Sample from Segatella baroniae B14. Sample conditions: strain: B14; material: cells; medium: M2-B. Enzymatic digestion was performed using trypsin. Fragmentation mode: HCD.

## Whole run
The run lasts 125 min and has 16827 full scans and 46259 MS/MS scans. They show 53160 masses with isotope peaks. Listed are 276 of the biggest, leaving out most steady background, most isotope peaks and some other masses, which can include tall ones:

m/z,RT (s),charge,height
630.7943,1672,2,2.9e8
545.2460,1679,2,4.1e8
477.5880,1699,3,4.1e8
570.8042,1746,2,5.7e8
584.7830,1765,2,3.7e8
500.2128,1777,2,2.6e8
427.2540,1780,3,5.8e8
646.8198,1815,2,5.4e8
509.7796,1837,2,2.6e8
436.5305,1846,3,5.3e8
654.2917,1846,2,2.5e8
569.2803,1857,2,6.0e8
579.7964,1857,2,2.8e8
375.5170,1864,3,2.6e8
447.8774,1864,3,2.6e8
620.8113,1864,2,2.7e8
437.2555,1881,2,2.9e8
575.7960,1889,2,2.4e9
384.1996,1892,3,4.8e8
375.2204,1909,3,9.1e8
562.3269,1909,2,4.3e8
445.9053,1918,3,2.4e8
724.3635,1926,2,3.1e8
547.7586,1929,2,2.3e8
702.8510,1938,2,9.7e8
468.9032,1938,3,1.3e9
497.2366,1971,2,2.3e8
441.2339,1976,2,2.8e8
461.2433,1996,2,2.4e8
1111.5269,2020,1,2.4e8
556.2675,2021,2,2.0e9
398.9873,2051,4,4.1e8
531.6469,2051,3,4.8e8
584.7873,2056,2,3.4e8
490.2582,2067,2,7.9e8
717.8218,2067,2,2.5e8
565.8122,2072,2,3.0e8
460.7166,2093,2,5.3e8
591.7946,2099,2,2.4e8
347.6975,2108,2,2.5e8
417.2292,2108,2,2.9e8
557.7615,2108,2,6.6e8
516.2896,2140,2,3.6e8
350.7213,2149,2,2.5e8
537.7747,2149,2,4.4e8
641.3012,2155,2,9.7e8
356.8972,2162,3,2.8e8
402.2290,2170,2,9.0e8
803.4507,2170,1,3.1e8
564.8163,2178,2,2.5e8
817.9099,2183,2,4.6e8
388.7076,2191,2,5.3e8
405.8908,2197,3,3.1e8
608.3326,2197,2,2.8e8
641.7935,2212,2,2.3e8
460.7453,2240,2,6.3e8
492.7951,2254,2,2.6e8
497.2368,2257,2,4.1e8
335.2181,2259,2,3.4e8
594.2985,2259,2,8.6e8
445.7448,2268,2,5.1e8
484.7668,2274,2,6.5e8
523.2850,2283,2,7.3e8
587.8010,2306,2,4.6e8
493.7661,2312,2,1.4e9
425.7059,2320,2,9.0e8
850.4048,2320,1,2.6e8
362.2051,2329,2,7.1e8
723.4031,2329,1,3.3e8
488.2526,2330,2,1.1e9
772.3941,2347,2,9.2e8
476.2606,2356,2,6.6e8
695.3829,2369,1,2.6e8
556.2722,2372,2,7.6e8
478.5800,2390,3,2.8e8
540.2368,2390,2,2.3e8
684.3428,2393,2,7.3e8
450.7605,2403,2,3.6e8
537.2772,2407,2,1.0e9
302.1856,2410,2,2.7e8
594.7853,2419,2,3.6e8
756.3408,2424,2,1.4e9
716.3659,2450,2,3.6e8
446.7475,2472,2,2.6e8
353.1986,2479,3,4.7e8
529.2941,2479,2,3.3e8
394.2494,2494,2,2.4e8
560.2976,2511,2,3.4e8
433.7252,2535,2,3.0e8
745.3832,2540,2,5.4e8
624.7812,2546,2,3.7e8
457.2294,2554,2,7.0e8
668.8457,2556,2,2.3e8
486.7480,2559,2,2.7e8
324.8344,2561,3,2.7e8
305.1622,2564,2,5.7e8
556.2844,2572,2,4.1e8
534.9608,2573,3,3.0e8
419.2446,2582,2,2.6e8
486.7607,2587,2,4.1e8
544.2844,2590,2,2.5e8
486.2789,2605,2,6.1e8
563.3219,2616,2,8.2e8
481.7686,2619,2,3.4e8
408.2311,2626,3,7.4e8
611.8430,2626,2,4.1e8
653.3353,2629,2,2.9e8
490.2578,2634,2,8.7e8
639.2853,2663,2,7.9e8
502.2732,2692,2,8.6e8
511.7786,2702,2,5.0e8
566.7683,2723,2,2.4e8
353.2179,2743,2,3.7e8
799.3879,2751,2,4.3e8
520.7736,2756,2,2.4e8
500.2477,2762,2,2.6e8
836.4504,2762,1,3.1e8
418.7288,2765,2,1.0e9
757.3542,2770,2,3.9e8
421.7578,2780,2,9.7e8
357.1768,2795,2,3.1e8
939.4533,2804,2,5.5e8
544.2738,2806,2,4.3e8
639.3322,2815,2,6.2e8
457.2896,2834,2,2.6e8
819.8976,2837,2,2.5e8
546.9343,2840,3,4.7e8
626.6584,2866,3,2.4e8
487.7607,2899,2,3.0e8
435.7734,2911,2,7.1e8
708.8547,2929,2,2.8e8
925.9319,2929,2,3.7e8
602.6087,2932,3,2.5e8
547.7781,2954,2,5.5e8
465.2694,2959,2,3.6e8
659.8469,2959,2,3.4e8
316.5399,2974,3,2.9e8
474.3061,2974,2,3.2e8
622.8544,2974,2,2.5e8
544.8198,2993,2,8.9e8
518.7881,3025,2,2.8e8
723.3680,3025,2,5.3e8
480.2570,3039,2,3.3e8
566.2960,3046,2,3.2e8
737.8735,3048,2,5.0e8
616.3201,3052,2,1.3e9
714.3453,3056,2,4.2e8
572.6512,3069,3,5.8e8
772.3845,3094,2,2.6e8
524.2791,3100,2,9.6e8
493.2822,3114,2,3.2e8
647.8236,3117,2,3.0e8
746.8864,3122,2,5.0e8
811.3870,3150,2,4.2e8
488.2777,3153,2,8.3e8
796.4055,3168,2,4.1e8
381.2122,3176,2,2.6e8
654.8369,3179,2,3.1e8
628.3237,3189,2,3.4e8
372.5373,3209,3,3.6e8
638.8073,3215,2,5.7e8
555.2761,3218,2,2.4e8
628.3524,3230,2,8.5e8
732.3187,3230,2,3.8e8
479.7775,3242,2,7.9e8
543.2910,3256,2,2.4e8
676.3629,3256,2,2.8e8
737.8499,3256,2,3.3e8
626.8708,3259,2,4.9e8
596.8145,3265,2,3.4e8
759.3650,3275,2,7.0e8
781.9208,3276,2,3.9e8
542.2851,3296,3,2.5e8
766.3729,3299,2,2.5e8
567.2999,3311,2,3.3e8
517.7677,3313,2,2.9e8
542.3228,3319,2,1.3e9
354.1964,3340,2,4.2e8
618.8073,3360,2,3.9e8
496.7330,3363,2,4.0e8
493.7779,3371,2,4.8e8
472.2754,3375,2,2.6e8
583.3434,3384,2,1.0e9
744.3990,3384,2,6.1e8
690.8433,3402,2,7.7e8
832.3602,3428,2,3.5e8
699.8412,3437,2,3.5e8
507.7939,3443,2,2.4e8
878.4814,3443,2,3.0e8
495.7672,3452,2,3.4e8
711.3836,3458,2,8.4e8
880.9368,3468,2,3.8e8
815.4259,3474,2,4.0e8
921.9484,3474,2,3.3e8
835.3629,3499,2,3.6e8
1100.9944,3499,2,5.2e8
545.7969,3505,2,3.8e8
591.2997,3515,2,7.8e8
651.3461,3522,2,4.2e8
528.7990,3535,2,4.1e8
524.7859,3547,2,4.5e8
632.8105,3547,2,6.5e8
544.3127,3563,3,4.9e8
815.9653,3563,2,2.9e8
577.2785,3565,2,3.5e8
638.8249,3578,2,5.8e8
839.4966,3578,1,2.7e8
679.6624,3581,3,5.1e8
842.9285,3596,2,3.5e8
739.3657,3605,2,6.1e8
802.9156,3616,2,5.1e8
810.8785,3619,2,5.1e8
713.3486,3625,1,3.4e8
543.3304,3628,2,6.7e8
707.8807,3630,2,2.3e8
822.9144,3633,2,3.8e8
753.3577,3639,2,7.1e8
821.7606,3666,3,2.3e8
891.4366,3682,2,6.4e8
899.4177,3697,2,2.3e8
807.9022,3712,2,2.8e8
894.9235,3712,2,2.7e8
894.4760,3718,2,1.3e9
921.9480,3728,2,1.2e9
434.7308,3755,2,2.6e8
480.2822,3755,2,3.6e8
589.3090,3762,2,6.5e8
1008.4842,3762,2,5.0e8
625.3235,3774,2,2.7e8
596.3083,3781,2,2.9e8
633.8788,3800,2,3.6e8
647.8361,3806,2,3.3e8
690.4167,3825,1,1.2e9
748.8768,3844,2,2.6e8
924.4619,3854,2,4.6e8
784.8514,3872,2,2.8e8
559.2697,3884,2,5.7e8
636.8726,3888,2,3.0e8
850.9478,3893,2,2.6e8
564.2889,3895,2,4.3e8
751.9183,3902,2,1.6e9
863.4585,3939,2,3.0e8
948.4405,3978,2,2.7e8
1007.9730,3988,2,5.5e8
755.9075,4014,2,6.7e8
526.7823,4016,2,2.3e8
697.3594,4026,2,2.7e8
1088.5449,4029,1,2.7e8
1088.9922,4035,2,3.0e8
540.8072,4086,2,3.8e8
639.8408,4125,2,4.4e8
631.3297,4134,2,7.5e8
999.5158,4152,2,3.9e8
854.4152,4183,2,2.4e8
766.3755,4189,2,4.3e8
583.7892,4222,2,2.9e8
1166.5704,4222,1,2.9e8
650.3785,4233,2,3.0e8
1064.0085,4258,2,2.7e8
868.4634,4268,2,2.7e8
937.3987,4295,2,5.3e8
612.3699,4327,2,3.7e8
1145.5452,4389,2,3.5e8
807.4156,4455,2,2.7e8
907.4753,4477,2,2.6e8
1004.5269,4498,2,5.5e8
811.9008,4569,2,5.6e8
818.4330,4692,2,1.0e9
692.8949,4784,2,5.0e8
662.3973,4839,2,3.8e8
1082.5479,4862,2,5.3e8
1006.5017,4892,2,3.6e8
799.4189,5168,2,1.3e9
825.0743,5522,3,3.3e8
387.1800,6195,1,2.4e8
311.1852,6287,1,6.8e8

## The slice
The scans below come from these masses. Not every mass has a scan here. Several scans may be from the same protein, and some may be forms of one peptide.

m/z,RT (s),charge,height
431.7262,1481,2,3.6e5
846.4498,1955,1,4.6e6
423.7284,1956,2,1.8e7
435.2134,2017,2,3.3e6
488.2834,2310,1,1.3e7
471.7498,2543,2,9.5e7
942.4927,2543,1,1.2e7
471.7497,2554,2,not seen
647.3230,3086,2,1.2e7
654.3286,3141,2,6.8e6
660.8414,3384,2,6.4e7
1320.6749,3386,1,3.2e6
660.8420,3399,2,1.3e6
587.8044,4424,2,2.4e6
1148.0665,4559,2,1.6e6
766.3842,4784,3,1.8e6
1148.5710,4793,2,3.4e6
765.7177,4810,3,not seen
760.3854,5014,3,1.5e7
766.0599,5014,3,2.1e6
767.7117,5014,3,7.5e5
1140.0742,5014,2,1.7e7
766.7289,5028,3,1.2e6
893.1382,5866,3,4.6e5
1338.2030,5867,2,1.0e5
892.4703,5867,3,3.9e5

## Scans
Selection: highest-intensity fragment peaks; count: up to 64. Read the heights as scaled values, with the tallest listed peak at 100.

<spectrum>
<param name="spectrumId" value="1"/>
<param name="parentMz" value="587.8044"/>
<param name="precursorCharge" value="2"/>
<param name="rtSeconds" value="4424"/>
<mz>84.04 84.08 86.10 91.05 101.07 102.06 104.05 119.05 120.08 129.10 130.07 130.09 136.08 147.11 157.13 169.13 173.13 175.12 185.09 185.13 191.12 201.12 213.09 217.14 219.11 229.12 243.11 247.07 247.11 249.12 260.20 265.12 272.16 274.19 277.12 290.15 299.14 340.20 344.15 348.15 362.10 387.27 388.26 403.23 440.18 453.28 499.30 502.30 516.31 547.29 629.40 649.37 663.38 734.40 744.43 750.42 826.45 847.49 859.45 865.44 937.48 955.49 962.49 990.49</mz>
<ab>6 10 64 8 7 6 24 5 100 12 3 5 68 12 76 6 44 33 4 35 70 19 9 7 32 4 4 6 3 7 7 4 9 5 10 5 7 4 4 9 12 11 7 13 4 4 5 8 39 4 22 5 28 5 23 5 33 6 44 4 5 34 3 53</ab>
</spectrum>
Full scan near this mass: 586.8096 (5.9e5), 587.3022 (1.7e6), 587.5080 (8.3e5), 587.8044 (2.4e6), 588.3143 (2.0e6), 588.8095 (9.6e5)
Peak assignments:
* 175.12 = y1
* 274.19 = y2
* 387.27 = y3
* 516.31 = y4
* 663.38 = y5
* 826.45 = y6
* 955.49 = y7
* 219.11 = b2
* 348.15 = b3
* 937.48 = y7-H2O
* 191.12 = a2
* 249.12 = FE-CO internal
* 277.12 = FE internal
* 440.18 = FEY internal
* 84.04 = immonium E-H2O
* 86.10 = immonium L/I
* 102.06 = immonium E
* 120.08 = immonium F
* 136.08 = immonium Y
Putative IDs:
  AFEYFELVR picked at isotope +1 (prob. 99%)

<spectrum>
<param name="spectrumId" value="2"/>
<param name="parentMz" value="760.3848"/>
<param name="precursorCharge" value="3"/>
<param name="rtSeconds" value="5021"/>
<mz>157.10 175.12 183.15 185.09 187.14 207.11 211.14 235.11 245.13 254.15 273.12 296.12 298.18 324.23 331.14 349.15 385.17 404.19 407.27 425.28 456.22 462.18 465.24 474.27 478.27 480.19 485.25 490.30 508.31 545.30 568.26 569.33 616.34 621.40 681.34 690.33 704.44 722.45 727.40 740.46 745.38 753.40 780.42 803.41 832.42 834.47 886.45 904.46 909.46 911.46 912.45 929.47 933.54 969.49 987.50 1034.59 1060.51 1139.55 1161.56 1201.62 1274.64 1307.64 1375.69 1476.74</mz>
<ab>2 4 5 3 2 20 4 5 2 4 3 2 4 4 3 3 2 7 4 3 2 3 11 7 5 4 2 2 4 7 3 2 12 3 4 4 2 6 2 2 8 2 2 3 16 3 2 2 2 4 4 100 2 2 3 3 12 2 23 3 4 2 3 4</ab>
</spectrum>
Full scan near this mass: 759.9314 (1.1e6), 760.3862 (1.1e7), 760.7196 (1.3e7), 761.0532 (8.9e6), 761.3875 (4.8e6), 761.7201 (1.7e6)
Peak assignments:
* 175.12 = y1
* 474.27 = y4
* 545.30 = y5
* 616.34 = y6
* 745.38 = y7
* 832.42 = y8
* 929.47 = y9
* 465.24 = y9++
* 1060.51 = y10
* 1161.56 = y11
* 1274.64 = y12
* 1375.69 = y13
* 1476.74 = y14
* 235.11 = b2
* 349.15 = b4
* 480.19 = b5
* 690.33 = b7
* 803.41 = b8
* 904.46 = b9
* 911.46 = y9-H2O
* 331.14 = b4-H2O
* 462.18 = b5-H2O
* 886.45 = b9-H2O
* 987.50 = b10-H2O
* 1201.62 = b12-H2O
* 207.11 = a2
* 157.10 = PS-CO internal
* 183.15 = PI-CO internal
* 185.09 = PS internal
* 211.14 = PI internal
* 324.23 = PIL internal
* 385.17 = PSEA internal
* 425.28 = PILT internal
Putative IDs:
  SFGGMPILTTITMPSEAAGIER (prob. 99%)

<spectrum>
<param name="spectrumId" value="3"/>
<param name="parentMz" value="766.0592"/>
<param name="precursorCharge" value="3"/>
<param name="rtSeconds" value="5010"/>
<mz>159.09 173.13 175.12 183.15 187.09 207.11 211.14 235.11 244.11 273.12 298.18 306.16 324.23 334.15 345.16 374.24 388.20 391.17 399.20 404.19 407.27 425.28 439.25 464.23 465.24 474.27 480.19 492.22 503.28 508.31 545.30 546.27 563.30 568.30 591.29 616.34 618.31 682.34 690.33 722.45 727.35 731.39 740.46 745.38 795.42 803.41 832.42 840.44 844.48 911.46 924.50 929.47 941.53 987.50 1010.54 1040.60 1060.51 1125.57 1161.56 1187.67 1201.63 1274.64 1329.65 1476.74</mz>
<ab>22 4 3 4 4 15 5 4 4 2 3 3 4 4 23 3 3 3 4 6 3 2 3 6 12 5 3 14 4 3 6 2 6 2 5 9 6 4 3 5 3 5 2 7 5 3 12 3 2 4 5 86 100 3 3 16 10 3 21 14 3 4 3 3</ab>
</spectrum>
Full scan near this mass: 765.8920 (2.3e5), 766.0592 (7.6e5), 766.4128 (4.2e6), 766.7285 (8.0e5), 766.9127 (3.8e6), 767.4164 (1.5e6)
Peak assignments:
* 175.12 = y1
* 545.30 = y5
* 616.34 = y6
* 745.38 = y7
* 832.42 = y8
* 929.47 = y9
* 465.24 = y9++
* 1060.51 = y10
* 1161.56 = y11
* 1274.64 = y12
* 1476.74 = y14
* 235.11 = b2
* 911.46 = y9-H2O
* 207.11 = a2
* 324.23 = PIL internal
* 425.28 = PILT internal
Putative IDs:
  SFGGM(ox)PILTTITMPSEAAGIER picked at isotope +1 (prob. 35%)
  SFGGMPILTTITM(ox)PSEAAGIER picked at isotope +1 (prob. 35%)
  SFGGMP(ox)ILTTITMPSEAAGIER picked at isotope +1 (prob. 15%)
The peaks do not settle the modification site.

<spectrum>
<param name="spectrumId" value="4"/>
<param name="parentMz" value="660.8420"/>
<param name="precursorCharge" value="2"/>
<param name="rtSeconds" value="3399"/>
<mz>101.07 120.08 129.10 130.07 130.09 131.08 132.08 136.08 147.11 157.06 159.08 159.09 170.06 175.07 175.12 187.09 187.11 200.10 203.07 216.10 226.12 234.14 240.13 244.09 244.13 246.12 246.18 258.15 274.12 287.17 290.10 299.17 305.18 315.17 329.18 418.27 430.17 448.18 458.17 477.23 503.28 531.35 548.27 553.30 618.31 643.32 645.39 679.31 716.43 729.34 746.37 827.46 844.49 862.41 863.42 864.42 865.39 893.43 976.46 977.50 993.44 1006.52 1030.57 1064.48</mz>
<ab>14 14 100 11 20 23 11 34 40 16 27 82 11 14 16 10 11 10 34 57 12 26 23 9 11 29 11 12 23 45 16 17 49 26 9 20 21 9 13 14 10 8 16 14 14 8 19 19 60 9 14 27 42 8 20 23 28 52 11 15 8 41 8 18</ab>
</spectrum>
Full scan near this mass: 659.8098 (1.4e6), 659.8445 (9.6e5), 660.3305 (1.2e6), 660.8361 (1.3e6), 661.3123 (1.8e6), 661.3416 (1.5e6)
Peak assignments:
* 147.11 = y1
* 503.28 = y4
* 618.31 = y5
* 746.37 = y6
* 893.43 = y7
* 1006.52 = y8
* 553.30 = y9++
* 159.08 = b2
* 216.10 = b3
* 315.17 = b4
* 129.10 = y1-H2O
* 130.09 = y1-NH3
* 729.34 = y6-NH3
* 131.08 = a2
* 287.17 = a4
* 101.07 = immonium Q
* 120.08 = immonium F
Putative IDs:
  SAGVIFQDENLK (prob. 99%)
Probable second peptide in the scan: SDSWQANLIASK, charge 2, m/z 660.33; its peaks: b2 203.07, y2 234.14, b3 290.10, y3 305.18, y4 418.27, y5 531.35, y6 645.39, y7 716.43, y8 844.49, y9 1030.57

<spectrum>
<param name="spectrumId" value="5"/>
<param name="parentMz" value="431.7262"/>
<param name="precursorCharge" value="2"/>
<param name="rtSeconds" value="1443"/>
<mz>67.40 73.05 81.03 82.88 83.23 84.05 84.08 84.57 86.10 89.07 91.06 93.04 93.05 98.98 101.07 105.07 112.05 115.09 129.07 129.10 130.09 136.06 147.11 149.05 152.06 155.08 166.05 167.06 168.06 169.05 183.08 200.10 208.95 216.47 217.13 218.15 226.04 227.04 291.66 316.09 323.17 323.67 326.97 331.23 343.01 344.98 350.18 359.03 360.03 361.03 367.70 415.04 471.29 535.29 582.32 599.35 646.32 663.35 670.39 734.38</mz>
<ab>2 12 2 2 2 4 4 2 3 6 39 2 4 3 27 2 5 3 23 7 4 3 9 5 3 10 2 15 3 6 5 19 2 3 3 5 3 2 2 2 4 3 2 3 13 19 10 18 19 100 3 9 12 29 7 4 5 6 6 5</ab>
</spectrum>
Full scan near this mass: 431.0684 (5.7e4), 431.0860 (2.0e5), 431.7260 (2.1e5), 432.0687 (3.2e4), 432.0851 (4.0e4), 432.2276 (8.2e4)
Peak assignments:
* 147.11 = y1
* 218.15 = y2
* 331.23 = y3
* 535.29 = y5
* 663.35 = y6
* 734.38 = y7
* 367.70 = y7++
* 129.07 = b2
* 200.10 = b3
* 129.10 = y1-H2O
* 130.09 = y1-NH3
* 471.29 = y5-CH4SO
* 599.35 = y6-CH4SO
* 646.32 = y6-NH3
* 323.67 = y6-NH3++
* 670.39 = y7-CH4SO
* 101.07 = a2
* 84.05 = immonium Q-NH3
* 84.08 = immonium K-NH3
* 86.10 = immonium L/I
Putative IDs:
  GAAQGM(ox)LAK (prob. 99%)

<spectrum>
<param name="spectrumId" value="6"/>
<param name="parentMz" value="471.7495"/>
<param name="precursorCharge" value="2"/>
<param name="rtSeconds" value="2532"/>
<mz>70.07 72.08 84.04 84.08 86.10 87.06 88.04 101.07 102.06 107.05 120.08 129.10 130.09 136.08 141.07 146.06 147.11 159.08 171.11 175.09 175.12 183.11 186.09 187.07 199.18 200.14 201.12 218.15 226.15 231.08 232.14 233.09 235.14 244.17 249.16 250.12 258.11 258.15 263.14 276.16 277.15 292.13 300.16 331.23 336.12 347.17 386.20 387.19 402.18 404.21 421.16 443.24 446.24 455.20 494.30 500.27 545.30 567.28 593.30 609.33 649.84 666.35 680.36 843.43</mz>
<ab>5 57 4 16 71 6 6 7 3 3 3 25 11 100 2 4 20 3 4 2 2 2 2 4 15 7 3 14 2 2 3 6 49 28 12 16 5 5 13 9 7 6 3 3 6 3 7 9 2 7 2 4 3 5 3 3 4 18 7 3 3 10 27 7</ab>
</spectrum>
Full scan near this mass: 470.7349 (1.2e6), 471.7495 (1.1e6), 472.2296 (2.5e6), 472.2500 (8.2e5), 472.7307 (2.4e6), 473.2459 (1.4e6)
Peak assignments:
* 147.11 = y1
* 276.16 = y2
* 404.21 = y3
* 567.28 = y4
* 680.36 = y5
* 843.43 = y6
* 263.14 = b2
* 129.10 = y1-H2O
* 130.09 = y1-NH3
* 258.15 = y2-H2O
* 386.20 = y3-H2O
* 387.19 = y3-NH3
* 235.14 = a2
* 249.16 = YL-CO internal
* 258.11 = QE internal
* 277.15 = YL internal
* 292.13 = YQ internal
* 72.08 = immonium V
* 84.04 = immonium E-H2O
* 84.08 = immonium K-NH3
* 86.10 = immonium L/I
* 101.07 = immonium Q
* 102.06 = immonium E
* 136.08 = immonium Y
Putative IDs:
  VYLYQEK (prob. 99%)
Probable second peptide in the scan: NYGDYIAK, charge 2, m/z 472.23; its peaks: y2 218.15, y3 331.23, y4 494.30, y5 609.33, y6 666.35

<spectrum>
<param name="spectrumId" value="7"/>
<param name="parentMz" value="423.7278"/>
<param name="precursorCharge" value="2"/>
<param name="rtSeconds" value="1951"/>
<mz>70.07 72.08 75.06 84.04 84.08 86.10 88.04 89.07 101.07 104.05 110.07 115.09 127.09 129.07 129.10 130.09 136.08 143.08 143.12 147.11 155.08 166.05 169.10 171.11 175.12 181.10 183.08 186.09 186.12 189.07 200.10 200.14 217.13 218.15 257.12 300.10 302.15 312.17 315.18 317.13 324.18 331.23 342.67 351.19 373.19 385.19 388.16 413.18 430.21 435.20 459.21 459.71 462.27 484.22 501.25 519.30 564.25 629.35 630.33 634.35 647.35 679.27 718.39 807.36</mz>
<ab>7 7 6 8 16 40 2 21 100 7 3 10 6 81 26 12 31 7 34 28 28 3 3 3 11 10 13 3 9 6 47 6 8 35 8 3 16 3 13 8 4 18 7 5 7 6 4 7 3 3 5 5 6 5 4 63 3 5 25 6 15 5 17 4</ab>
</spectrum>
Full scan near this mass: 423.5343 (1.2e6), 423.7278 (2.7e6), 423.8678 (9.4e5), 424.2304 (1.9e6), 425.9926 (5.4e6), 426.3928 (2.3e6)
Relative to scan 5, the neutral mass is about 16.00 Da lighter. Recurring here: scan 5's b2, b3, y1, y2 and y3. Moved by the same mass: scan 5's y5 to 519.30, y6 to 647.35, y7 to 718.39.
Peak assignments:
* 147.11 = y1
* 218.15 = y2
* 331.23 = y3
* 462.27 = y4
* 519.30 = y5
* 647.35 = y6
* 324.18 = y6++
* 718.39 = y7
* 129.07 = b2
* 200.10 = b3
* 129.10 = y1-H2O
* 130.09 = y1-NH3
* 630.33 = y6-NH3
* 351.19 = y7-NH3++
* 101.07 = a2
* 115.09 = AA-CO internal
* 143.08 = AA internal
* 186.09 = QG internal
* 189.07 = GM internal
* 257.12 = AQG internal
* 302.15 = GML internal
* 317.13 = QGM internal
* 373.19 = GMLA internal
* 388.16 = AQGM internal
* 430.21 = QGML internal
* 84.04 = immonium Q-NH3
* 84.08 = immonium K-NH3
* 86.10 = immonium L/I
* 104.05 = immonium M
Putative IDs:
  GAAQGMLAK (prob. 99%)
Probable second peptide in the scan: GIYQKDEMER, charge 3, m/z 423.54; its peaks: b2 171.11, y1 175.12, y3 435.20, y4 564.25, y5 679.27, y6 807.36

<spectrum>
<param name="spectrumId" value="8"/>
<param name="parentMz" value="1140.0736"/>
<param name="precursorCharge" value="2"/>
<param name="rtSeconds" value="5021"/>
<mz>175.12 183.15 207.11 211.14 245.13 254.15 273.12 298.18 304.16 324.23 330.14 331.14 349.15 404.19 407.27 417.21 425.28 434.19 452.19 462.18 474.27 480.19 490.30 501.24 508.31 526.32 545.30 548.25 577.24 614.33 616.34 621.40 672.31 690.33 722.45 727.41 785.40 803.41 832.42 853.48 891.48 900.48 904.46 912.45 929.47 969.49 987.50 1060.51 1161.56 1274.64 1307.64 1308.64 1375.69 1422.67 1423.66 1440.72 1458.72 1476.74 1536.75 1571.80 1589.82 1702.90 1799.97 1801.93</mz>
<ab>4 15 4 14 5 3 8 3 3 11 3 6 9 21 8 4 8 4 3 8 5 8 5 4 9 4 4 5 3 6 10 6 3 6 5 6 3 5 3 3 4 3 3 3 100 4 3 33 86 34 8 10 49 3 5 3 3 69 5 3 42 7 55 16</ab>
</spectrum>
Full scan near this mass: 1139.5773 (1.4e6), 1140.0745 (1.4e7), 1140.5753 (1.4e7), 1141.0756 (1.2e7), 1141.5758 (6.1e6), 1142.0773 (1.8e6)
The same neutral mass as scan 2, in a different charge state and at about the same time. Shared peaks include that scan's y6, y8, y9, y10, y11, y12, y13 and y14.
Peak assignments:
* 175.12 = y1
* 304.16 = y2
* 474.27 = y4
* 545.30 = y5
* 616.34 = y6
* 832.42 = y8
* 929.47 = y9
* 1060.51 = y10
* 1161.56 = y11
* 1274.64 = y12
* 1375.69 = y13
* 1476.74 = y14
* 1589.82 = y15
* 1702.90 = y16
* 1799.97 = y17
* 900.48 = y17++
* 349.15 = b4
* 480.19 = b5
* 577.24 = b6
* 690.33 = b7
* 803.41 = b8
* 904.46 = b9
* 912.45 = y9-NH3
* 1458.72 = y14-H2O
* 1571.80 = y15-H2O
* 891.48 = y17-H2O++
* 331.14 = b4-H2O
* 462.18 = b5-H2O
* 672.31 = b7-H2O
* 785.40 = b8-H2O
* 987.50 = b10-H2O
* 207.11 = a2
* 452.19 = a5
* 183.15 = PI-CO internal
* 211.14 = PI internal
* 324.23 = PIL internal
* 425.28 = PILT internal
* 526.32 = PILTT internal
Putative IDs:
  SFGGMPILTTITMPSEAAGIER (prob. 99%)

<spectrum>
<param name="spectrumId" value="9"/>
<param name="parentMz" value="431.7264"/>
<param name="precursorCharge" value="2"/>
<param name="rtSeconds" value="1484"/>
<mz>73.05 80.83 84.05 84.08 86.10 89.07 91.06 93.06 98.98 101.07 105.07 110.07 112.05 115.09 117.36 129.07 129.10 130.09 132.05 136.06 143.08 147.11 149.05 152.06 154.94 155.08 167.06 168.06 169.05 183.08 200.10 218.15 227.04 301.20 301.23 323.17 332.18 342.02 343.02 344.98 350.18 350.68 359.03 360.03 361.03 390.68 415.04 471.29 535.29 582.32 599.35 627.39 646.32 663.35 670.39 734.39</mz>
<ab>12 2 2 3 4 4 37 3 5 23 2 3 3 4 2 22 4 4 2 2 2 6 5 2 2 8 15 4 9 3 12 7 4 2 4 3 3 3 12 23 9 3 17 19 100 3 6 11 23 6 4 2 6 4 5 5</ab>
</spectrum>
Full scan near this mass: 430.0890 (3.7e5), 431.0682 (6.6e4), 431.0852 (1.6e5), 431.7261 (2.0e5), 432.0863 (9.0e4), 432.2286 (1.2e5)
The same precursor as scan 5. Recurring here: that scan's b2, b3, y1, y2, y5, y6 and y7.
Peak assignments:
* 147.11 = y1
* 218.15 = y2
* 535.29 = y5
* 663.35 = y6
* 332.18 = y6++
* 734.39 = y7
* 129.07 = b2
* 200.10 = b3
* 129.10 = y1-H2O
* 130.09 = y1-NH3
* 471.29 = y5-CH4SO
* 646.32 = y6-NH3
* 670.39 = y7-CH4SO
* 101.07 = a2
* 84.05 = immonium Q-NH3
* 84.08 = immonium K-NH3
* 86.10 = immonium L/I
Putative IDs:
  GAAQGM(ox)LAK (prob. 99%)

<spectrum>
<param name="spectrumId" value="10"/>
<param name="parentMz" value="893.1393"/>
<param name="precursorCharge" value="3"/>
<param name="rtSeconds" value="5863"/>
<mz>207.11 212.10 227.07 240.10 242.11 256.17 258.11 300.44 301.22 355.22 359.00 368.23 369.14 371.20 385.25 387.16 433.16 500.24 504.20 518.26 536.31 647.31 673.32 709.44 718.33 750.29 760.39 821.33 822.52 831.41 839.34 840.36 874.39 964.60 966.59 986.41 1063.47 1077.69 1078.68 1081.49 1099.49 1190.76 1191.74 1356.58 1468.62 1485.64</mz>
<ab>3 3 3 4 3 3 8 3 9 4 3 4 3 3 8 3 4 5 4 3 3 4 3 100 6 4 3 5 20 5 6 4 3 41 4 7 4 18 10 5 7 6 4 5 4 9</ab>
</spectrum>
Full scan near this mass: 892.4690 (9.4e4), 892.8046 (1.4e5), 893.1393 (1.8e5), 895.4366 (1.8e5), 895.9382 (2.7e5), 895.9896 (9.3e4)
Peak assignments:
* 385.25 = y3
* 709.44 = y6
* 355.22 = y6++
* 822.52 = y7
* 964.60 = y9
* 1077.69 = y10
* 1190.76 = y11
* 504.20 = b5
* 839.34 = b8
* 986.41 = b9
* 1099.49 = b10
* 1356.58 = b12
* 1485.64 = b13
* 368.23 = y3-NH3
* 242.11 = b3-H2O
* 750.29 = b7-H2O
* 821.33 = b8-H2O
* 1081.49 = b10-H2O
* 1468.62 = b13-NH3
* 212.10 = PN internal
* 240.10 = EQ-H2O internal
* 256.17 = LAA internal
* 258.11 = EQ internal
* 371.20 = IEQ internal
* 433.16 = STED internal
* 500.24 = IEQE internal
* 518.26 = FIEQ internal
Putative IDs:
  ASTEDTYAFIEQELLAAIPNLPLR picked at isotope +2 (prob. 90%)

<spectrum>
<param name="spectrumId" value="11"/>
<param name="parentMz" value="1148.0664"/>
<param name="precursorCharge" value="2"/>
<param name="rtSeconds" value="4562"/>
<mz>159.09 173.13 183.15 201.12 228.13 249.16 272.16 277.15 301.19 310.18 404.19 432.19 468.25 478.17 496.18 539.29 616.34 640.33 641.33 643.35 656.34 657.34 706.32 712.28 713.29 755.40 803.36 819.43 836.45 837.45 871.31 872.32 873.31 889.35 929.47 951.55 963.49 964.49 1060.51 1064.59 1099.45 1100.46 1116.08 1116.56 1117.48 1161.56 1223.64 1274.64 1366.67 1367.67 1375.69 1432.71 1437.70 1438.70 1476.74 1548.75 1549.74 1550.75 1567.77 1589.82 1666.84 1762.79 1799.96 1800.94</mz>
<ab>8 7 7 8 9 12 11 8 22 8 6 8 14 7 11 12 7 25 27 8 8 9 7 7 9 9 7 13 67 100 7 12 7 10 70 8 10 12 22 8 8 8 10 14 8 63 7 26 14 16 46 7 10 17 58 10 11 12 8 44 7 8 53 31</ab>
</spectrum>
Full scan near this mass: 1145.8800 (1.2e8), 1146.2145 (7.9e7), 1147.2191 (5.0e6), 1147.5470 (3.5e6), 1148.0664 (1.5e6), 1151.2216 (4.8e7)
Against scan 8, this peptide measures about 15.99 Da heavier. Recurring here: that scan's y9, y10, y11, y12, y13, y14, y15 and y17. Shifted by that mass: scan 8's b5 to 496.18, b7 to 706.32.
Peak assignments:
* 616.34 = y6
* 929.47 = y9
* 1060.51 = y10
* 1161.56 = y11
* 1274.64 = y12
* 1375.69 = y13
* 1476.74 = y14
* 1589.82 = y15
* 1799.96 = y17
* 496.18 = b5
* 706.32 = b7
* 1366.67 = b13
* 1550.75 = b15
* 432.19 = b5-CH4SO
* 478.17 = b5-H2O
* 1116.56 = b11-H2O
* 1116.08 = parent-CH4SO++
* 1367.67 = b13 isotope
Putative IDs:
  SFGGM(ox)PILTTITMPSEAAGIER (prob. 90%)

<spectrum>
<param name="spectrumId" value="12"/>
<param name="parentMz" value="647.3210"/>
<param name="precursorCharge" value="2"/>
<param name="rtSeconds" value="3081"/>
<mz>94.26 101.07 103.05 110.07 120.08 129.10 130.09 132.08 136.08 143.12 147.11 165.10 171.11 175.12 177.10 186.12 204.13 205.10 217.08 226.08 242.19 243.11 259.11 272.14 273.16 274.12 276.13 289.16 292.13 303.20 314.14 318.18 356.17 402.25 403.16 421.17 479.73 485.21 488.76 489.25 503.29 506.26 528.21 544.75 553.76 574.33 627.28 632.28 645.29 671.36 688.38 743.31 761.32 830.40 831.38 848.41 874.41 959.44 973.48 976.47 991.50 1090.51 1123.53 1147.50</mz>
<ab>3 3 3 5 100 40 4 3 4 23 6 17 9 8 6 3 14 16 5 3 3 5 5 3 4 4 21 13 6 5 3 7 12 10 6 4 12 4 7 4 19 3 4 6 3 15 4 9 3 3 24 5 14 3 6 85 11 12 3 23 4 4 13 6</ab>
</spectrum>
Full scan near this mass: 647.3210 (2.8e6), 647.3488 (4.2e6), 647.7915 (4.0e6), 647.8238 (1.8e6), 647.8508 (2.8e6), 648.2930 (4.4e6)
Peak assignments:
* 175.12 = y1
* 289.16 = y2
* 402.25 = y3
* 503.29 = y4
* 574.33 = y5
* 688.38 = y6
* 848.41 = y7
* 976.47 = y8
* 1123.53 = y9
* 171.11 = b2
* 318.18 = b3
* 272.14 = y2-NH3
* 671.36 = y6-NH3
* 831.38 = y7-NH3
* 959.44 = y8-NH3
* 479.73 = y8-H2O++
* 553.76 = y9-NH3++
* 143.12 = a2
* 276.13 = FQ internal
* 101.07 = immonium Q
* 120.08 = immonium F
Putative IDs:
  GIFQC(cam)NATINR (prob. 99%)

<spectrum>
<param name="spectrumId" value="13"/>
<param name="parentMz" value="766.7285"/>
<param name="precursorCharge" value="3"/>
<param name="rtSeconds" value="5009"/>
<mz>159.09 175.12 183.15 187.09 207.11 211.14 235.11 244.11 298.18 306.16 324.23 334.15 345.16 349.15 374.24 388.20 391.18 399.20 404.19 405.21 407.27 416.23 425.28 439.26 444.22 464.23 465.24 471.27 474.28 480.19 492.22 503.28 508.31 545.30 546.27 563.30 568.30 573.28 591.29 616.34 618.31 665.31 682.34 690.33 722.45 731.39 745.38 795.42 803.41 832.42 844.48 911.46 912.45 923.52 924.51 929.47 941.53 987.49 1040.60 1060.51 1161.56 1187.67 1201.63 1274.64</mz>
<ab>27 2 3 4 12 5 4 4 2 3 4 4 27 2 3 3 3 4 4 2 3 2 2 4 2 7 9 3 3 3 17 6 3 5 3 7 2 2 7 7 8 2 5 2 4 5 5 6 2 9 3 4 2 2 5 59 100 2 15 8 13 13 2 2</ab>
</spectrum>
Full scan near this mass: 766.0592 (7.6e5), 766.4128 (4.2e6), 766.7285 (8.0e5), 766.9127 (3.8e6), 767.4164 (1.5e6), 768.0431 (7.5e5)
Peak assignments:
* 175.12 = y1
* 545.30 = y5
* 616.34 = y6
* 745.38 = y7
* 832.42 = y8
* 929.47 = y9
* 465.24 = y9++
* 235.11 = b2
* 349.15 = b4
* 480.19 = b5
* 690.33 = b7
* 803.41 = b8
* 911.46 = y9-H2O
* 912.45 = y9-NH3
* 987.49 = b10-H2O
* 1201.63 = b12-H2O
* 207.11 = a2
* 324.23 = PIL internal
* 425.28 = PILT internal
Putative IDs:
  SFGGMPILTTITM(ox)PSEAAGIER picked at isotope +3 (prob. 75%)
  SFGGM(ox)PILTTITMPSEAAGIER picked at isotope +3 (prob. 10%)
  SFGGMP(ox)ILTTITMPSEAAGIER picked at isotope +3 (prob. 5%)
The peaks do not settle the modification site.

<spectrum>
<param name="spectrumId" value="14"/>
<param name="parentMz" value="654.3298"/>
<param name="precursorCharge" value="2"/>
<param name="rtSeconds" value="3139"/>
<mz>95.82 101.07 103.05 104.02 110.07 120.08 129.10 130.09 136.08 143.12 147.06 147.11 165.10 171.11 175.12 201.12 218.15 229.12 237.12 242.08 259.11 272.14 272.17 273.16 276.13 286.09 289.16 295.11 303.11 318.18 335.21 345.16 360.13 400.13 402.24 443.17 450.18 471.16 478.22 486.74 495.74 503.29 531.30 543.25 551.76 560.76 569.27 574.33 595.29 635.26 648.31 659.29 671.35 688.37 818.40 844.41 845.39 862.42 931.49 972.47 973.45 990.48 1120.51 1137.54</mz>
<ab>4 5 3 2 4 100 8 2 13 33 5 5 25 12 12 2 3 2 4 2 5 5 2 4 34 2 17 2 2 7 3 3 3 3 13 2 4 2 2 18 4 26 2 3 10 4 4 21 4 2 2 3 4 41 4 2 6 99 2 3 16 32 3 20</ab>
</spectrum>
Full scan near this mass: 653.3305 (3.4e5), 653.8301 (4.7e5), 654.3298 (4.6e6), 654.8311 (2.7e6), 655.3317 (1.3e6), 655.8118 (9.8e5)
Relative to scan 12, this peptide measures about 14.02 Da heavier. The peaks in common include that scan's b2, b3, y1, y2, y3, y4, y5 and y6. Shifted by that mass: scan 12's y7 to 862.42, y8 to 990.48, y9 to 1137.54.
Peak assignments:
* 175.12 = y1
* 289.16 = y2
* 402.24 = y3
* 503.29 = y4
* 574.33 = y5
* 688.37 = y6
* 862.42 = y7
* 990.48 = y8
* 495.74 = y8++
* 1137.54 = y9
* 569.27 = y9++
* 171.11 = b2
* 318.18 = b3
* 272.14 = y2-NH3
* 671.35 = y6-NH3
* 844.41 = y7-H2O
* 845.39 = y7-NH3
* 972.47 = y8-H2O
* 973.45 = y8-NH3
* 486.74 = y8-H2O++
* 1120.51 = y9-NH3
* 560.76 = y9-NH3++
* 143.12 = a2
* 276.13 = FQ internal
* 303.11 = QC(pam) internal
* 360.13 = C(pam)NA internal
* 450.18 = FQC(pam) internal
* 101.07 = immonium Q
* 120.08 = immonium F
Putative IDs:
  GIFQC(pam)NATINR (prob. 90%)

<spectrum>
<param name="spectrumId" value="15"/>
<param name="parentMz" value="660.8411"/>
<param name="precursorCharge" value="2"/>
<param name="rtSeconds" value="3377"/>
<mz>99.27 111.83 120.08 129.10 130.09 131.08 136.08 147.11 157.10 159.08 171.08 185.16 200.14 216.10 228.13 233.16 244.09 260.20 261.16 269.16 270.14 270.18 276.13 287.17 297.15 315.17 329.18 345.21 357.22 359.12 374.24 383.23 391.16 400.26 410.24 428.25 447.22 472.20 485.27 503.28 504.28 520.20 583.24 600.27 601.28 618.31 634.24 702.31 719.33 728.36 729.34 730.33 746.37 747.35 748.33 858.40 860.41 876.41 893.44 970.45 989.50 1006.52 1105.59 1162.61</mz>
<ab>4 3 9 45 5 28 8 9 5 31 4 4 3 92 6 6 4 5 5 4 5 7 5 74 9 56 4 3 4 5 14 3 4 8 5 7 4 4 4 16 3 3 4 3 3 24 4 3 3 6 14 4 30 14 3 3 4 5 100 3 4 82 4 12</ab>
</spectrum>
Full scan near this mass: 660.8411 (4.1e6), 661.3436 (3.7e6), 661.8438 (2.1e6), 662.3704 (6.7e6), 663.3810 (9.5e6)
Same precursor as scan 4 and at about the same time. The peaks in common include scan 4's b3, b4, y1, y4, y5, y6, y7 and y8.
Peak assignments:
* 147.11 = y1
* 260.20 = y2
* 374.24 = y3
* 503.28 = y4
* 618.31 = y5
* 746.37 = y6
* 893.44 = y7
* 447.22 = y7++
* 1006.52 = y8
* 1105.59 = y9
* 1162.61 = y10
* 159.08 = b2
* 216.10 = b3
* 315.17 = b4
* 428.25 = b5
* 129.10 = y1-H2O
* 130.09 = y1-NH3
* 485.27 = y4-H2O
* 601.28 = y5-NH3
* 728.36 = y6-H2O
* 729.34 = y6-NH3
* 876.41 = y7-NH3
* 989.50 = y8-NH3
* 297.15 = b4-H2O
* 410.24 = b5-H2O
* 131.08 = a2
* 287.17 = a4
* 400.26 = a5
* 157.10 = GV internal
* 200.14 = NL-CO internal
* 228.13 = NL internal
* 233.16 = IF-CO internal
* 244.09 = QD internal
* 261.16 = IF internal
* 270.18 = GVI internal
* 276.13 = FQ internal
* 359.12 = DEN internal
* 391.16 = FQD internal
* 472.20 = DENL internal
* 520.20 = FQDE internal
* 120.08 = immonium F
Putative IDs:
  SAGVIFQDENLK (prob. 99%)

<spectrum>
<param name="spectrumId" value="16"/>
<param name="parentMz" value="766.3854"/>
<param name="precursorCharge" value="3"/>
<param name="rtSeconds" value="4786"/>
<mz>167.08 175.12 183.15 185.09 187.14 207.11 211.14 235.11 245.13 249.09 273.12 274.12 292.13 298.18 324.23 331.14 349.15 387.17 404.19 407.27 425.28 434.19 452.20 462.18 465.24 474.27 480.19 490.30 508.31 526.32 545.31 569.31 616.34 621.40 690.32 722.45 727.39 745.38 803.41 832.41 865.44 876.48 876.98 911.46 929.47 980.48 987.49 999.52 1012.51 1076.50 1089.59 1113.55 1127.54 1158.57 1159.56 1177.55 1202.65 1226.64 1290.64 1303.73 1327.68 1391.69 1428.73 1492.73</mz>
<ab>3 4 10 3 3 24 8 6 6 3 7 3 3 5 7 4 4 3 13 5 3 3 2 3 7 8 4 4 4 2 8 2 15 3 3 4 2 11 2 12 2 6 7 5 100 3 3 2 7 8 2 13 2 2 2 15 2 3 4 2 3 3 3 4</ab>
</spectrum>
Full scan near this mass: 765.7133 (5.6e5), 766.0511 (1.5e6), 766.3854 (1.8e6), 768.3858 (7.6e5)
Peak assignments:
* 175.12 = y1
* 474.27 = y4
* 545.31 = y5
* 616.34 = y6
* 745.38 = y7
* 832.41 = y8
* 929.47 = y9
* 465.24 = y9++
* 1076.50 = y10
* 1177.55 = y11
* 1290.64 = y12
* 1391.69 = y13
* 1492.73 = y14
* 235.11 = b2
* 292.13 = b3
* 349.15 = b4
* 480.19 = b5
* 690.32 = b7
* 803.41 = b8
* 911.46 = y9-H2O
* 1012.51 = y10-CH4SO
* 1113.55 = y11-CH4SO
* 1226.64 = y12-CH4SO
* 1327.68 = y13-CH4SO
* 1428.73 = y14-CH4SO
* 274.12 = b3-H2O
* 331.14 = b4-H2O
* 462.18 = b5-H2O
* 987.49 = b10-H2O
* 207.11 = a2
* 452.20 = a5
* 167.08 = PS-H2O internal
* 183.15 = PI-CO internal
* 185.09 = PS internal
* 211.14 = PI internal
* 249.09 = TM(ox) internal
* 324.23 = PIL internal
* 425.28 = PILT internal
* 526.32 = PILTT internal
Putative IDs:
  SFGGMPILTTITM(ox)PSEAAGIER picked at isotope +2 (prob. 99%)

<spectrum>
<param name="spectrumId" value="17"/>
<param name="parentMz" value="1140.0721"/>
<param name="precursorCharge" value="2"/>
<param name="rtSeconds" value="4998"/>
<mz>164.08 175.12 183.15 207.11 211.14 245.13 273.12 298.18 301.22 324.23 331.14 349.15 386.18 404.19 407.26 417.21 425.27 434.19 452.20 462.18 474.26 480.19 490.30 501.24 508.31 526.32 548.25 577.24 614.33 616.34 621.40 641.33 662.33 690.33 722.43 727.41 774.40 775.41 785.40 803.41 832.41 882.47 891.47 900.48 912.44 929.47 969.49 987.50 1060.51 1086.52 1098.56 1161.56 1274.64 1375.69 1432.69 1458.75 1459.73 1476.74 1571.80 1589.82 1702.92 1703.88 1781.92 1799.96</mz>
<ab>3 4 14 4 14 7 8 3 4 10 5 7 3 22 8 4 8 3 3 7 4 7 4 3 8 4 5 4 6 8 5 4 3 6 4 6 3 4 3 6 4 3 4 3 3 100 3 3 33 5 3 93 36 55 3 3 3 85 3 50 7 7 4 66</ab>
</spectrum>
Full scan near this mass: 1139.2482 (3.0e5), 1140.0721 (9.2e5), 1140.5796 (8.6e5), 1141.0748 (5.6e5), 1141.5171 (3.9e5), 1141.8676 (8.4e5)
Same neutral mass as scan 2, at another charge and at about the same time. Recurring here: that scan's y6, y8, y9, y10, y11, y12, y13 and y14.
Peak assignments:
* 175.12 = y1
* 474.26 = y4
* 616.34 = y6
* 832.41 = y8
* 929.47 = y9
* 1060.51 = y10
* 1161.56 = y11
* 1274.64 = y12
* 1375.69 = y13
* 1476.74 = y14
* 1589.82 = y15
* 1702.92 = y16
* 1799.96 = y17
* 900.48 = y17++
* 349.15 = b4
* 480.19 = b5
* 577.24 = b6
* 690.33 = b7
* 803.41 = b8
* 912.44 = y9-NH3
* 1571.80 = y15-H2O
* 891.47 = y17-H2O++
* 331.14 = b4-H2O
* 462.18 = b5-H2O
* 785.40 = b8-H2O
* 987.50 = b10-H2O
* 207.11 = a2
* 452.20 = a5
* 662.33 = a7
* 183.15 = PI-CO internal
* 211.14 = PI internal
* 324.23 = PIL internal
* 425.27 = PILT internal
* 526.32 = PILTT internal
Putative IDs:
  SFGGMPILTTITMPSEAAGIER (prob. 99%)

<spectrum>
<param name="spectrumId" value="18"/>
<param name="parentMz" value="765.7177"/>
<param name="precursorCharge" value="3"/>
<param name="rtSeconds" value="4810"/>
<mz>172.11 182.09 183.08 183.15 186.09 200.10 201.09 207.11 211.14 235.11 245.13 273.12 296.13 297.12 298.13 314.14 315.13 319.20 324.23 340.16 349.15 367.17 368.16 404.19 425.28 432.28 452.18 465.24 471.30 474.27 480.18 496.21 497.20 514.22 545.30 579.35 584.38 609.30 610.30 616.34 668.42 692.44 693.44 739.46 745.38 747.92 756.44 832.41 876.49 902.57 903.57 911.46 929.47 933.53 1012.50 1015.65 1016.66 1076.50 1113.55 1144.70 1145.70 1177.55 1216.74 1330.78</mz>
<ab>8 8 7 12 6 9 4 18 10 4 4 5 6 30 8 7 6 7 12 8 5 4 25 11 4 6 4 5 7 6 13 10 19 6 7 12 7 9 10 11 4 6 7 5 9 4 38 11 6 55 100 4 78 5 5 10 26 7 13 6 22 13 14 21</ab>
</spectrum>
Relative to scan 8, this peptide measures about 16.00 Da heavier. The peaks in common include that scan's b4, y4, y5, y6, y8 and y9. Shifted by that mass: that scan's y10 to 1076.50, y11 to 1177.55.
Peak assignments:
* 474.27 = y4
* 545.30 = y5
* 616.34 = y6
* 745.38 = y7
* 832.41 = y8
* 929.47 = y9
* 465.24 = y9++
* 1076.50 = y10
* 1177.55 = y11
* 235.11 = b2
* 349.15 = b4
* 911.46 = y9-H2O
* 1012.50 = y10-CH4SO
* 1113.55 = y11-CH4SO
* 207.11 = a2
* 324.23 = PIL internal
* 425.28 = PILT internal
Putative IDs:
  SFGGMPILTTITM(ox)PSEAAGIER (prob. 90%)
Probable second peptide in the scan: QANAEIPIIFLTAK, charge 2, m/z 764.94; its peaks: b2 200.10, b3 314.14, y3 319.20, y4 432.28, b5 514.22, y5 579.35, y6 692.44, y8 902.57, y9 1015.65, y10 1144.70

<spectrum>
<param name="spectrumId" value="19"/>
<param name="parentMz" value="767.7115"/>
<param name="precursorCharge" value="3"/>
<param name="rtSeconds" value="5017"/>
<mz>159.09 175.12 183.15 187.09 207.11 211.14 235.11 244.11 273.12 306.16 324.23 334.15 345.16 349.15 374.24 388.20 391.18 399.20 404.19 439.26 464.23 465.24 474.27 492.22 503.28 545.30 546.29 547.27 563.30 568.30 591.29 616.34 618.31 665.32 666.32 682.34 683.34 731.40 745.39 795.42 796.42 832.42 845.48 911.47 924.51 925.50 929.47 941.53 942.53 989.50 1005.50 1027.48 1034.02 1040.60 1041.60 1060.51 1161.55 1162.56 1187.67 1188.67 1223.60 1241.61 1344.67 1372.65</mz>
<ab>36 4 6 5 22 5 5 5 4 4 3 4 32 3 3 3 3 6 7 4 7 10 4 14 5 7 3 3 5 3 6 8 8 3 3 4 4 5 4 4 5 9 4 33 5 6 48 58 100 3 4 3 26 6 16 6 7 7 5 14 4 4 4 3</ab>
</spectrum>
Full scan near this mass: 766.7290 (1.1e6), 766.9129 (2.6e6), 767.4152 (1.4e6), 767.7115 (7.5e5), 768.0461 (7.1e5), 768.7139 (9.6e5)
Peak assignments: no assignments
Putative IDs: unknown

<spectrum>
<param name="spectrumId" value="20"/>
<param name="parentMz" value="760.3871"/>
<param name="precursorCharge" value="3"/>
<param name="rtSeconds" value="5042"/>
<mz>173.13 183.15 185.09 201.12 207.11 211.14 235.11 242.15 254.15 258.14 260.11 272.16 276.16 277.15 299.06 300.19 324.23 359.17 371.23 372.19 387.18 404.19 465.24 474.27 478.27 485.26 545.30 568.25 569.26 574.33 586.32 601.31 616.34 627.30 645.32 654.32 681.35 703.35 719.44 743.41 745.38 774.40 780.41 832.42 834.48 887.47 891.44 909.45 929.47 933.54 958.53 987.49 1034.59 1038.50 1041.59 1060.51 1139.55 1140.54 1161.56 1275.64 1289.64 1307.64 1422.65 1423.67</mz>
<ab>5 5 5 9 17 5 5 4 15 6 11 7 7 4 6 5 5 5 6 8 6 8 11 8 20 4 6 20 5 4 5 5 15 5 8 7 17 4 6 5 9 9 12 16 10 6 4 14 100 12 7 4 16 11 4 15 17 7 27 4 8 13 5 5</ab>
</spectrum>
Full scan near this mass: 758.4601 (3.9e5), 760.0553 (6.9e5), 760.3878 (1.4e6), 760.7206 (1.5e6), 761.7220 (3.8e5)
Same neutral mass as scan 8, in a different charge state and at about the same time. Shared peaks include scan 8's y4, y5, y6, y8, y9, y10 and y11.
Peak assignments:
* 474.27 = y4
* 545.30 = y5
* 616.34 = y6
* 745.38 = y7
* 832.42 = y8
* 929.47 = y9
* 465.24 = y9++
* 1060.51 = y10
* 1161.56 = y11
* 235.11 = b2
* 987.49 = b10-H2O
* 207.11 = a2
* 242.15 = AGI internal
* 324.23 = PIL internal
Putative IDs:
  SFGGMPILTTITMPSEAAGIER (prob. 90%)
Probable second peptide in the scan: GTIVMQLLDPATEEVIYEEK, charge 3, m/z 760.06; its peaks: b3 272.16, y2 276.16, b4 371.23, y5 681.35, b7 743.41, y6 780.41, y7 909.45, y8 1038.50, y9 1139.55, y11 1307.64

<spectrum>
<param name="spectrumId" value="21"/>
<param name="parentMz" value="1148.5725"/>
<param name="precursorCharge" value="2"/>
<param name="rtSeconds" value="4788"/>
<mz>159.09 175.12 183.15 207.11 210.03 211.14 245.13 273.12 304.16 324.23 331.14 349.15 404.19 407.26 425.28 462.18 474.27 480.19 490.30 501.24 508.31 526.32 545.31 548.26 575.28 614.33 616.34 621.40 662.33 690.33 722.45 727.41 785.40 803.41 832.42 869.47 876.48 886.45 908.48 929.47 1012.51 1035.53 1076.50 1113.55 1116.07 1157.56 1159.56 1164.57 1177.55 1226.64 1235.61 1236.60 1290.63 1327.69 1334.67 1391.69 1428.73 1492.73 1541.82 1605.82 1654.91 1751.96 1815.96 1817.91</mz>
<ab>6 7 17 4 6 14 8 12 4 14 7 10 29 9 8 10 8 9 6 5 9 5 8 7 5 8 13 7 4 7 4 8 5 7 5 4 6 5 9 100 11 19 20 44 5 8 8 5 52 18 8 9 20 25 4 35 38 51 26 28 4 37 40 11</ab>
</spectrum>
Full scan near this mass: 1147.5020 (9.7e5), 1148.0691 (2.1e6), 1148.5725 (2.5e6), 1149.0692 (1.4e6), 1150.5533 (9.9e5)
Peak assignments:
* 175.12 = y1
* 304.16 = y2
* 474.27 = y4
* 545.31 = y5
* 616.34 = y6
* 832.42 = y8
* 929.47 = y9
* 1076.50 = y10
* 1177.55 = y11
* 1290.63 = y12
* 1391.69 = y13
* 1492.73 = y14
* 1605.82 = y15
* 1815.96 = y17
* 908.48 = y17++
* 349.15 = b4
* 480.19 = b5
* 690.33 = b7
* 803.41 = b8
* 1012.51 = y10-CH4SO
* 1113.55 = y11-CH4SO
* 1226.64 = y12-CH4SO
* 1327.69 = y13-CH4SO
* 1428.73 = y14-CH4SO
* 1541.82 = y15-CH4SO
* 1654.91 = y16-CH4SO
* 1751.96 = y17-CH4SO
* 876.48 = y17-CH4SO++
* 331.14 = b4-H2O
* 462.18 = b5-H2O
* 785.40 = b8-H2O
* 886.45 = b9-H2O
* 207.11 = a2
* 662.33 = a7
* 1116.07 = parent-CH4SO++
* 183.15 = PI-CO internal
* 211.14 = PI internal
* 324.23 = PIL internal
* 425.28 = PILT internal
* 526.32 = PILTT internal
Putative IDs:
  SFGGMPILTTITM(ox)PSEAAGIER picked at isotope +1 (prob. 99%)

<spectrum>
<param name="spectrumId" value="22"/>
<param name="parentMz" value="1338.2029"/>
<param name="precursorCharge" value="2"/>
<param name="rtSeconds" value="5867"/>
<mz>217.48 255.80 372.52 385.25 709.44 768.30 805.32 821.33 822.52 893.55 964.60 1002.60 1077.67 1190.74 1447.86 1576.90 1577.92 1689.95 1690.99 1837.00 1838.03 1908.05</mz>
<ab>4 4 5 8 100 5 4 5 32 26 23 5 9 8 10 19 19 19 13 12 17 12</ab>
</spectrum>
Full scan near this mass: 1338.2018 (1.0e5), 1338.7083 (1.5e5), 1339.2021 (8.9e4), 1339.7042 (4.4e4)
Peak assignments:
* 385.25 = y3
* 709.44 = y6
* 822.52 = y7
* 893.55 = y8
* 964.60 = y9
* 1077.67 = y10
* 1190.74 = y11
* 1447.86 = y13
* 1576.90 = y14
* 768.30 = b7
* 821.33 = b8-H2O
Putative IDs:
  ASTEDTYAFIEQELLAAIPNLPLR (prob. 90%)

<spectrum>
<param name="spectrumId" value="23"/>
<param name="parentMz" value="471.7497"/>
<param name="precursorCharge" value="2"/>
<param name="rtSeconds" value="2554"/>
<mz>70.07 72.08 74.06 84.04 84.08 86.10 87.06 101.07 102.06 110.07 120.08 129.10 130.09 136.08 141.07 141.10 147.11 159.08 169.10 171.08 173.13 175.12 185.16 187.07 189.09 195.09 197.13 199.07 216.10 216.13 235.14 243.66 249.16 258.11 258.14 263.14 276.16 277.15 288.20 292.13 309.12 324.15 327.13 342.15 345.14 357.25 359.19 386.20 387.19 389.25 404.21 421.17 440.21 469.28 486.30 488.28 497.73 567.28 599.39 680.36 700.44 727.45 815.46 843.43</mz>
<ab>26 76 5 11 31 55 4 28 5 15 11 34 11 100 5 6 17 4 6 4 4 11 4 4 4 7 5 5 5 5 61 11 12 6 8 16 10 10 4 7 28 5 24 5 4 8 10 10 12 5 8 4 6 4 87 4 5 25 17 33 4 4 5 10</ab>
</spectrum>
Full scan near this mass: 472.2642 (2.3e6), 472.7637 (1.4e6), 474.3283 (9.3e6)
Same precursor as scan 6 and at about the same time. Shared peaks include that scan's b2, y1, y2, y3, y4, y5 and y6.
Peak assignments:
* 147.11 = y1
* 276.16 = y2
* 404.21 = y3
* 567.28 = y4
* 680.36 = y5
* 843.43 = y6
* 263.14 = b2
* 129.10 = y1-H2O
* 130.09 = y1-NH3
* 258.14 = y2-H2O
* 386.20 = y3-H2O
* 387.19 = y3-NH3
* 235.14 = a2
* 249.16 = YL-CO internal
* 258.11 = QE internal
* 277.15 = YL internal
* 292.13 = YQ internal
* 421.17 = YQE internal
* 72.08 = immonium V
* 84.04 = immonium E-H2O
* 84.08 = immonium K-NH3
* 86.10 = immonium L/I
* 101.07 = immonium Q
* 102.06 = immonium E
* 136.08 = immonium Y
Putative IDs:
  VYLYQEK (prob. 99%)

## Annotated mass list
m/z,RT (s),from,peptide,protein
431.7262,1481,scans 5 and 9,GAAQGM(ox)LAK,SusD/RagB family protein (D8DV05)
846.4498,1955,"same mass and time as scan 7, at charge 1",GAAQGMLAK,SusD/RagB family protein (D8DV05)
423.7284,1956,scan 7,GAAQGMLAK,SusD/RagB family protein (D8DV05)
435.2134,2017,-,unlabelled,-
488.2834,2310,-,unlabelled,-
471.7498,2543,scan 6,VYLYQEK,SusD/RagB family protein (D8DV05)
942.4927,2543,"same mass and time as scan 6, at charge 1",VYLYQEK,SusD/RagB family protein (D8DV05)
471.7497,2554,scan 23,VYLYQEK,SusD/RagB family protein (D8DV05)
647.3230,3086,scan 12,GIFQC(cam)NATINR,SusD/RagB family protein (D8DV05)
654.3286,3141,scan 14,GIFQC(pam)NATINR,SusD/RagB family protein (D8DV05)
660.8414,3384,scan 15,SAGVIFQDENLK,SusD/RagB family protein (D8DV05)
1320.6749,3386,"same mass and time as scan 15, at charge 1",SAGVIFQDENLK,SusD/RagB family protein (D8DV05)
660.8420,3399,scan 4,SAGVIFQDENLK,SusD/RagB family protein (D8DV05)
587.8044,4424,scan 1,AFEYFELVR picked at isotope +1,SusD/RagB family protein (D8DV05)
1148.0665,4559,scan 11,SFGGM(ox)PILTTITMPSEAAGIER,SusD/RagB family protein (D8DV05)
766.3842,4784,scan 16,SFGGMPILTTITM(ox)PSEAAGIER picked at isotope +2,SusD/RagB family protein (D8DV05)
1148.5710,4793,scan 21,SFGGMPILTTITM(ox)PSEAAGIER picked at isotope +1,SusD/RagB family protein (D8DV05)
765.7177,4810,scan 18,SFGGMPILTTITM(ox)PSEAAGIER,SusD/RagB family protein (D8DV05)
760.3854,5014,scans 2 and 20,SFGGMPILTTITMPSEAAGIER,SusD/RagB family protein (D8DV05)
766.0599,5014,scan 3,SFGGM(ox)PILTTITMPSEAAGIER picked at isotope +1 (site uncertain),SusD/RagB family protein (D8DV05)
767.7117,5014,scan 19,unlabelled,-
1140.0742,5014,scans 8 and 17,SFGGMPILTTITMPSEAAGIER,SusD/RagB family protein (D8DV05)
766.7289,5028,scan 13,SFGGMPILTTITM(ox)PSEAAGIER picked at isotope +3 (site uncertain),SusD/RagB family protein (D8DV05)
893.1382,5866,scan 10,ASTEDTYAFIEQELLAAIPNLPLR picked at isotope +2,SusD/RagB family protein (D8DV05)
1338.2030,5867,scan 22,ASTEDTYAFIEQELLAAIPNLPLR,SusD/RagB family protein (D8DV05)
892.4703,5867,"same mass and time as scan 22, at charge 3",ASTEDTYAFIEQELLAAIPNLPLR,SusD/RagB family protein (D8DV05)

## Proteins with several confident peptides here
- Scans 1, 2, 3, 4, 5, 6, 7, 8, 9, 10, 11, 12, 13, 14, 15, 16, 17, 18, 20, 21, 22 and 23: 7 peptides of SusD/RagB family protein (PBR_0284, D8DV05, Segatella baroniae). These scans cover residues 127-149, 161-215 and 229-244 of its 541 residues.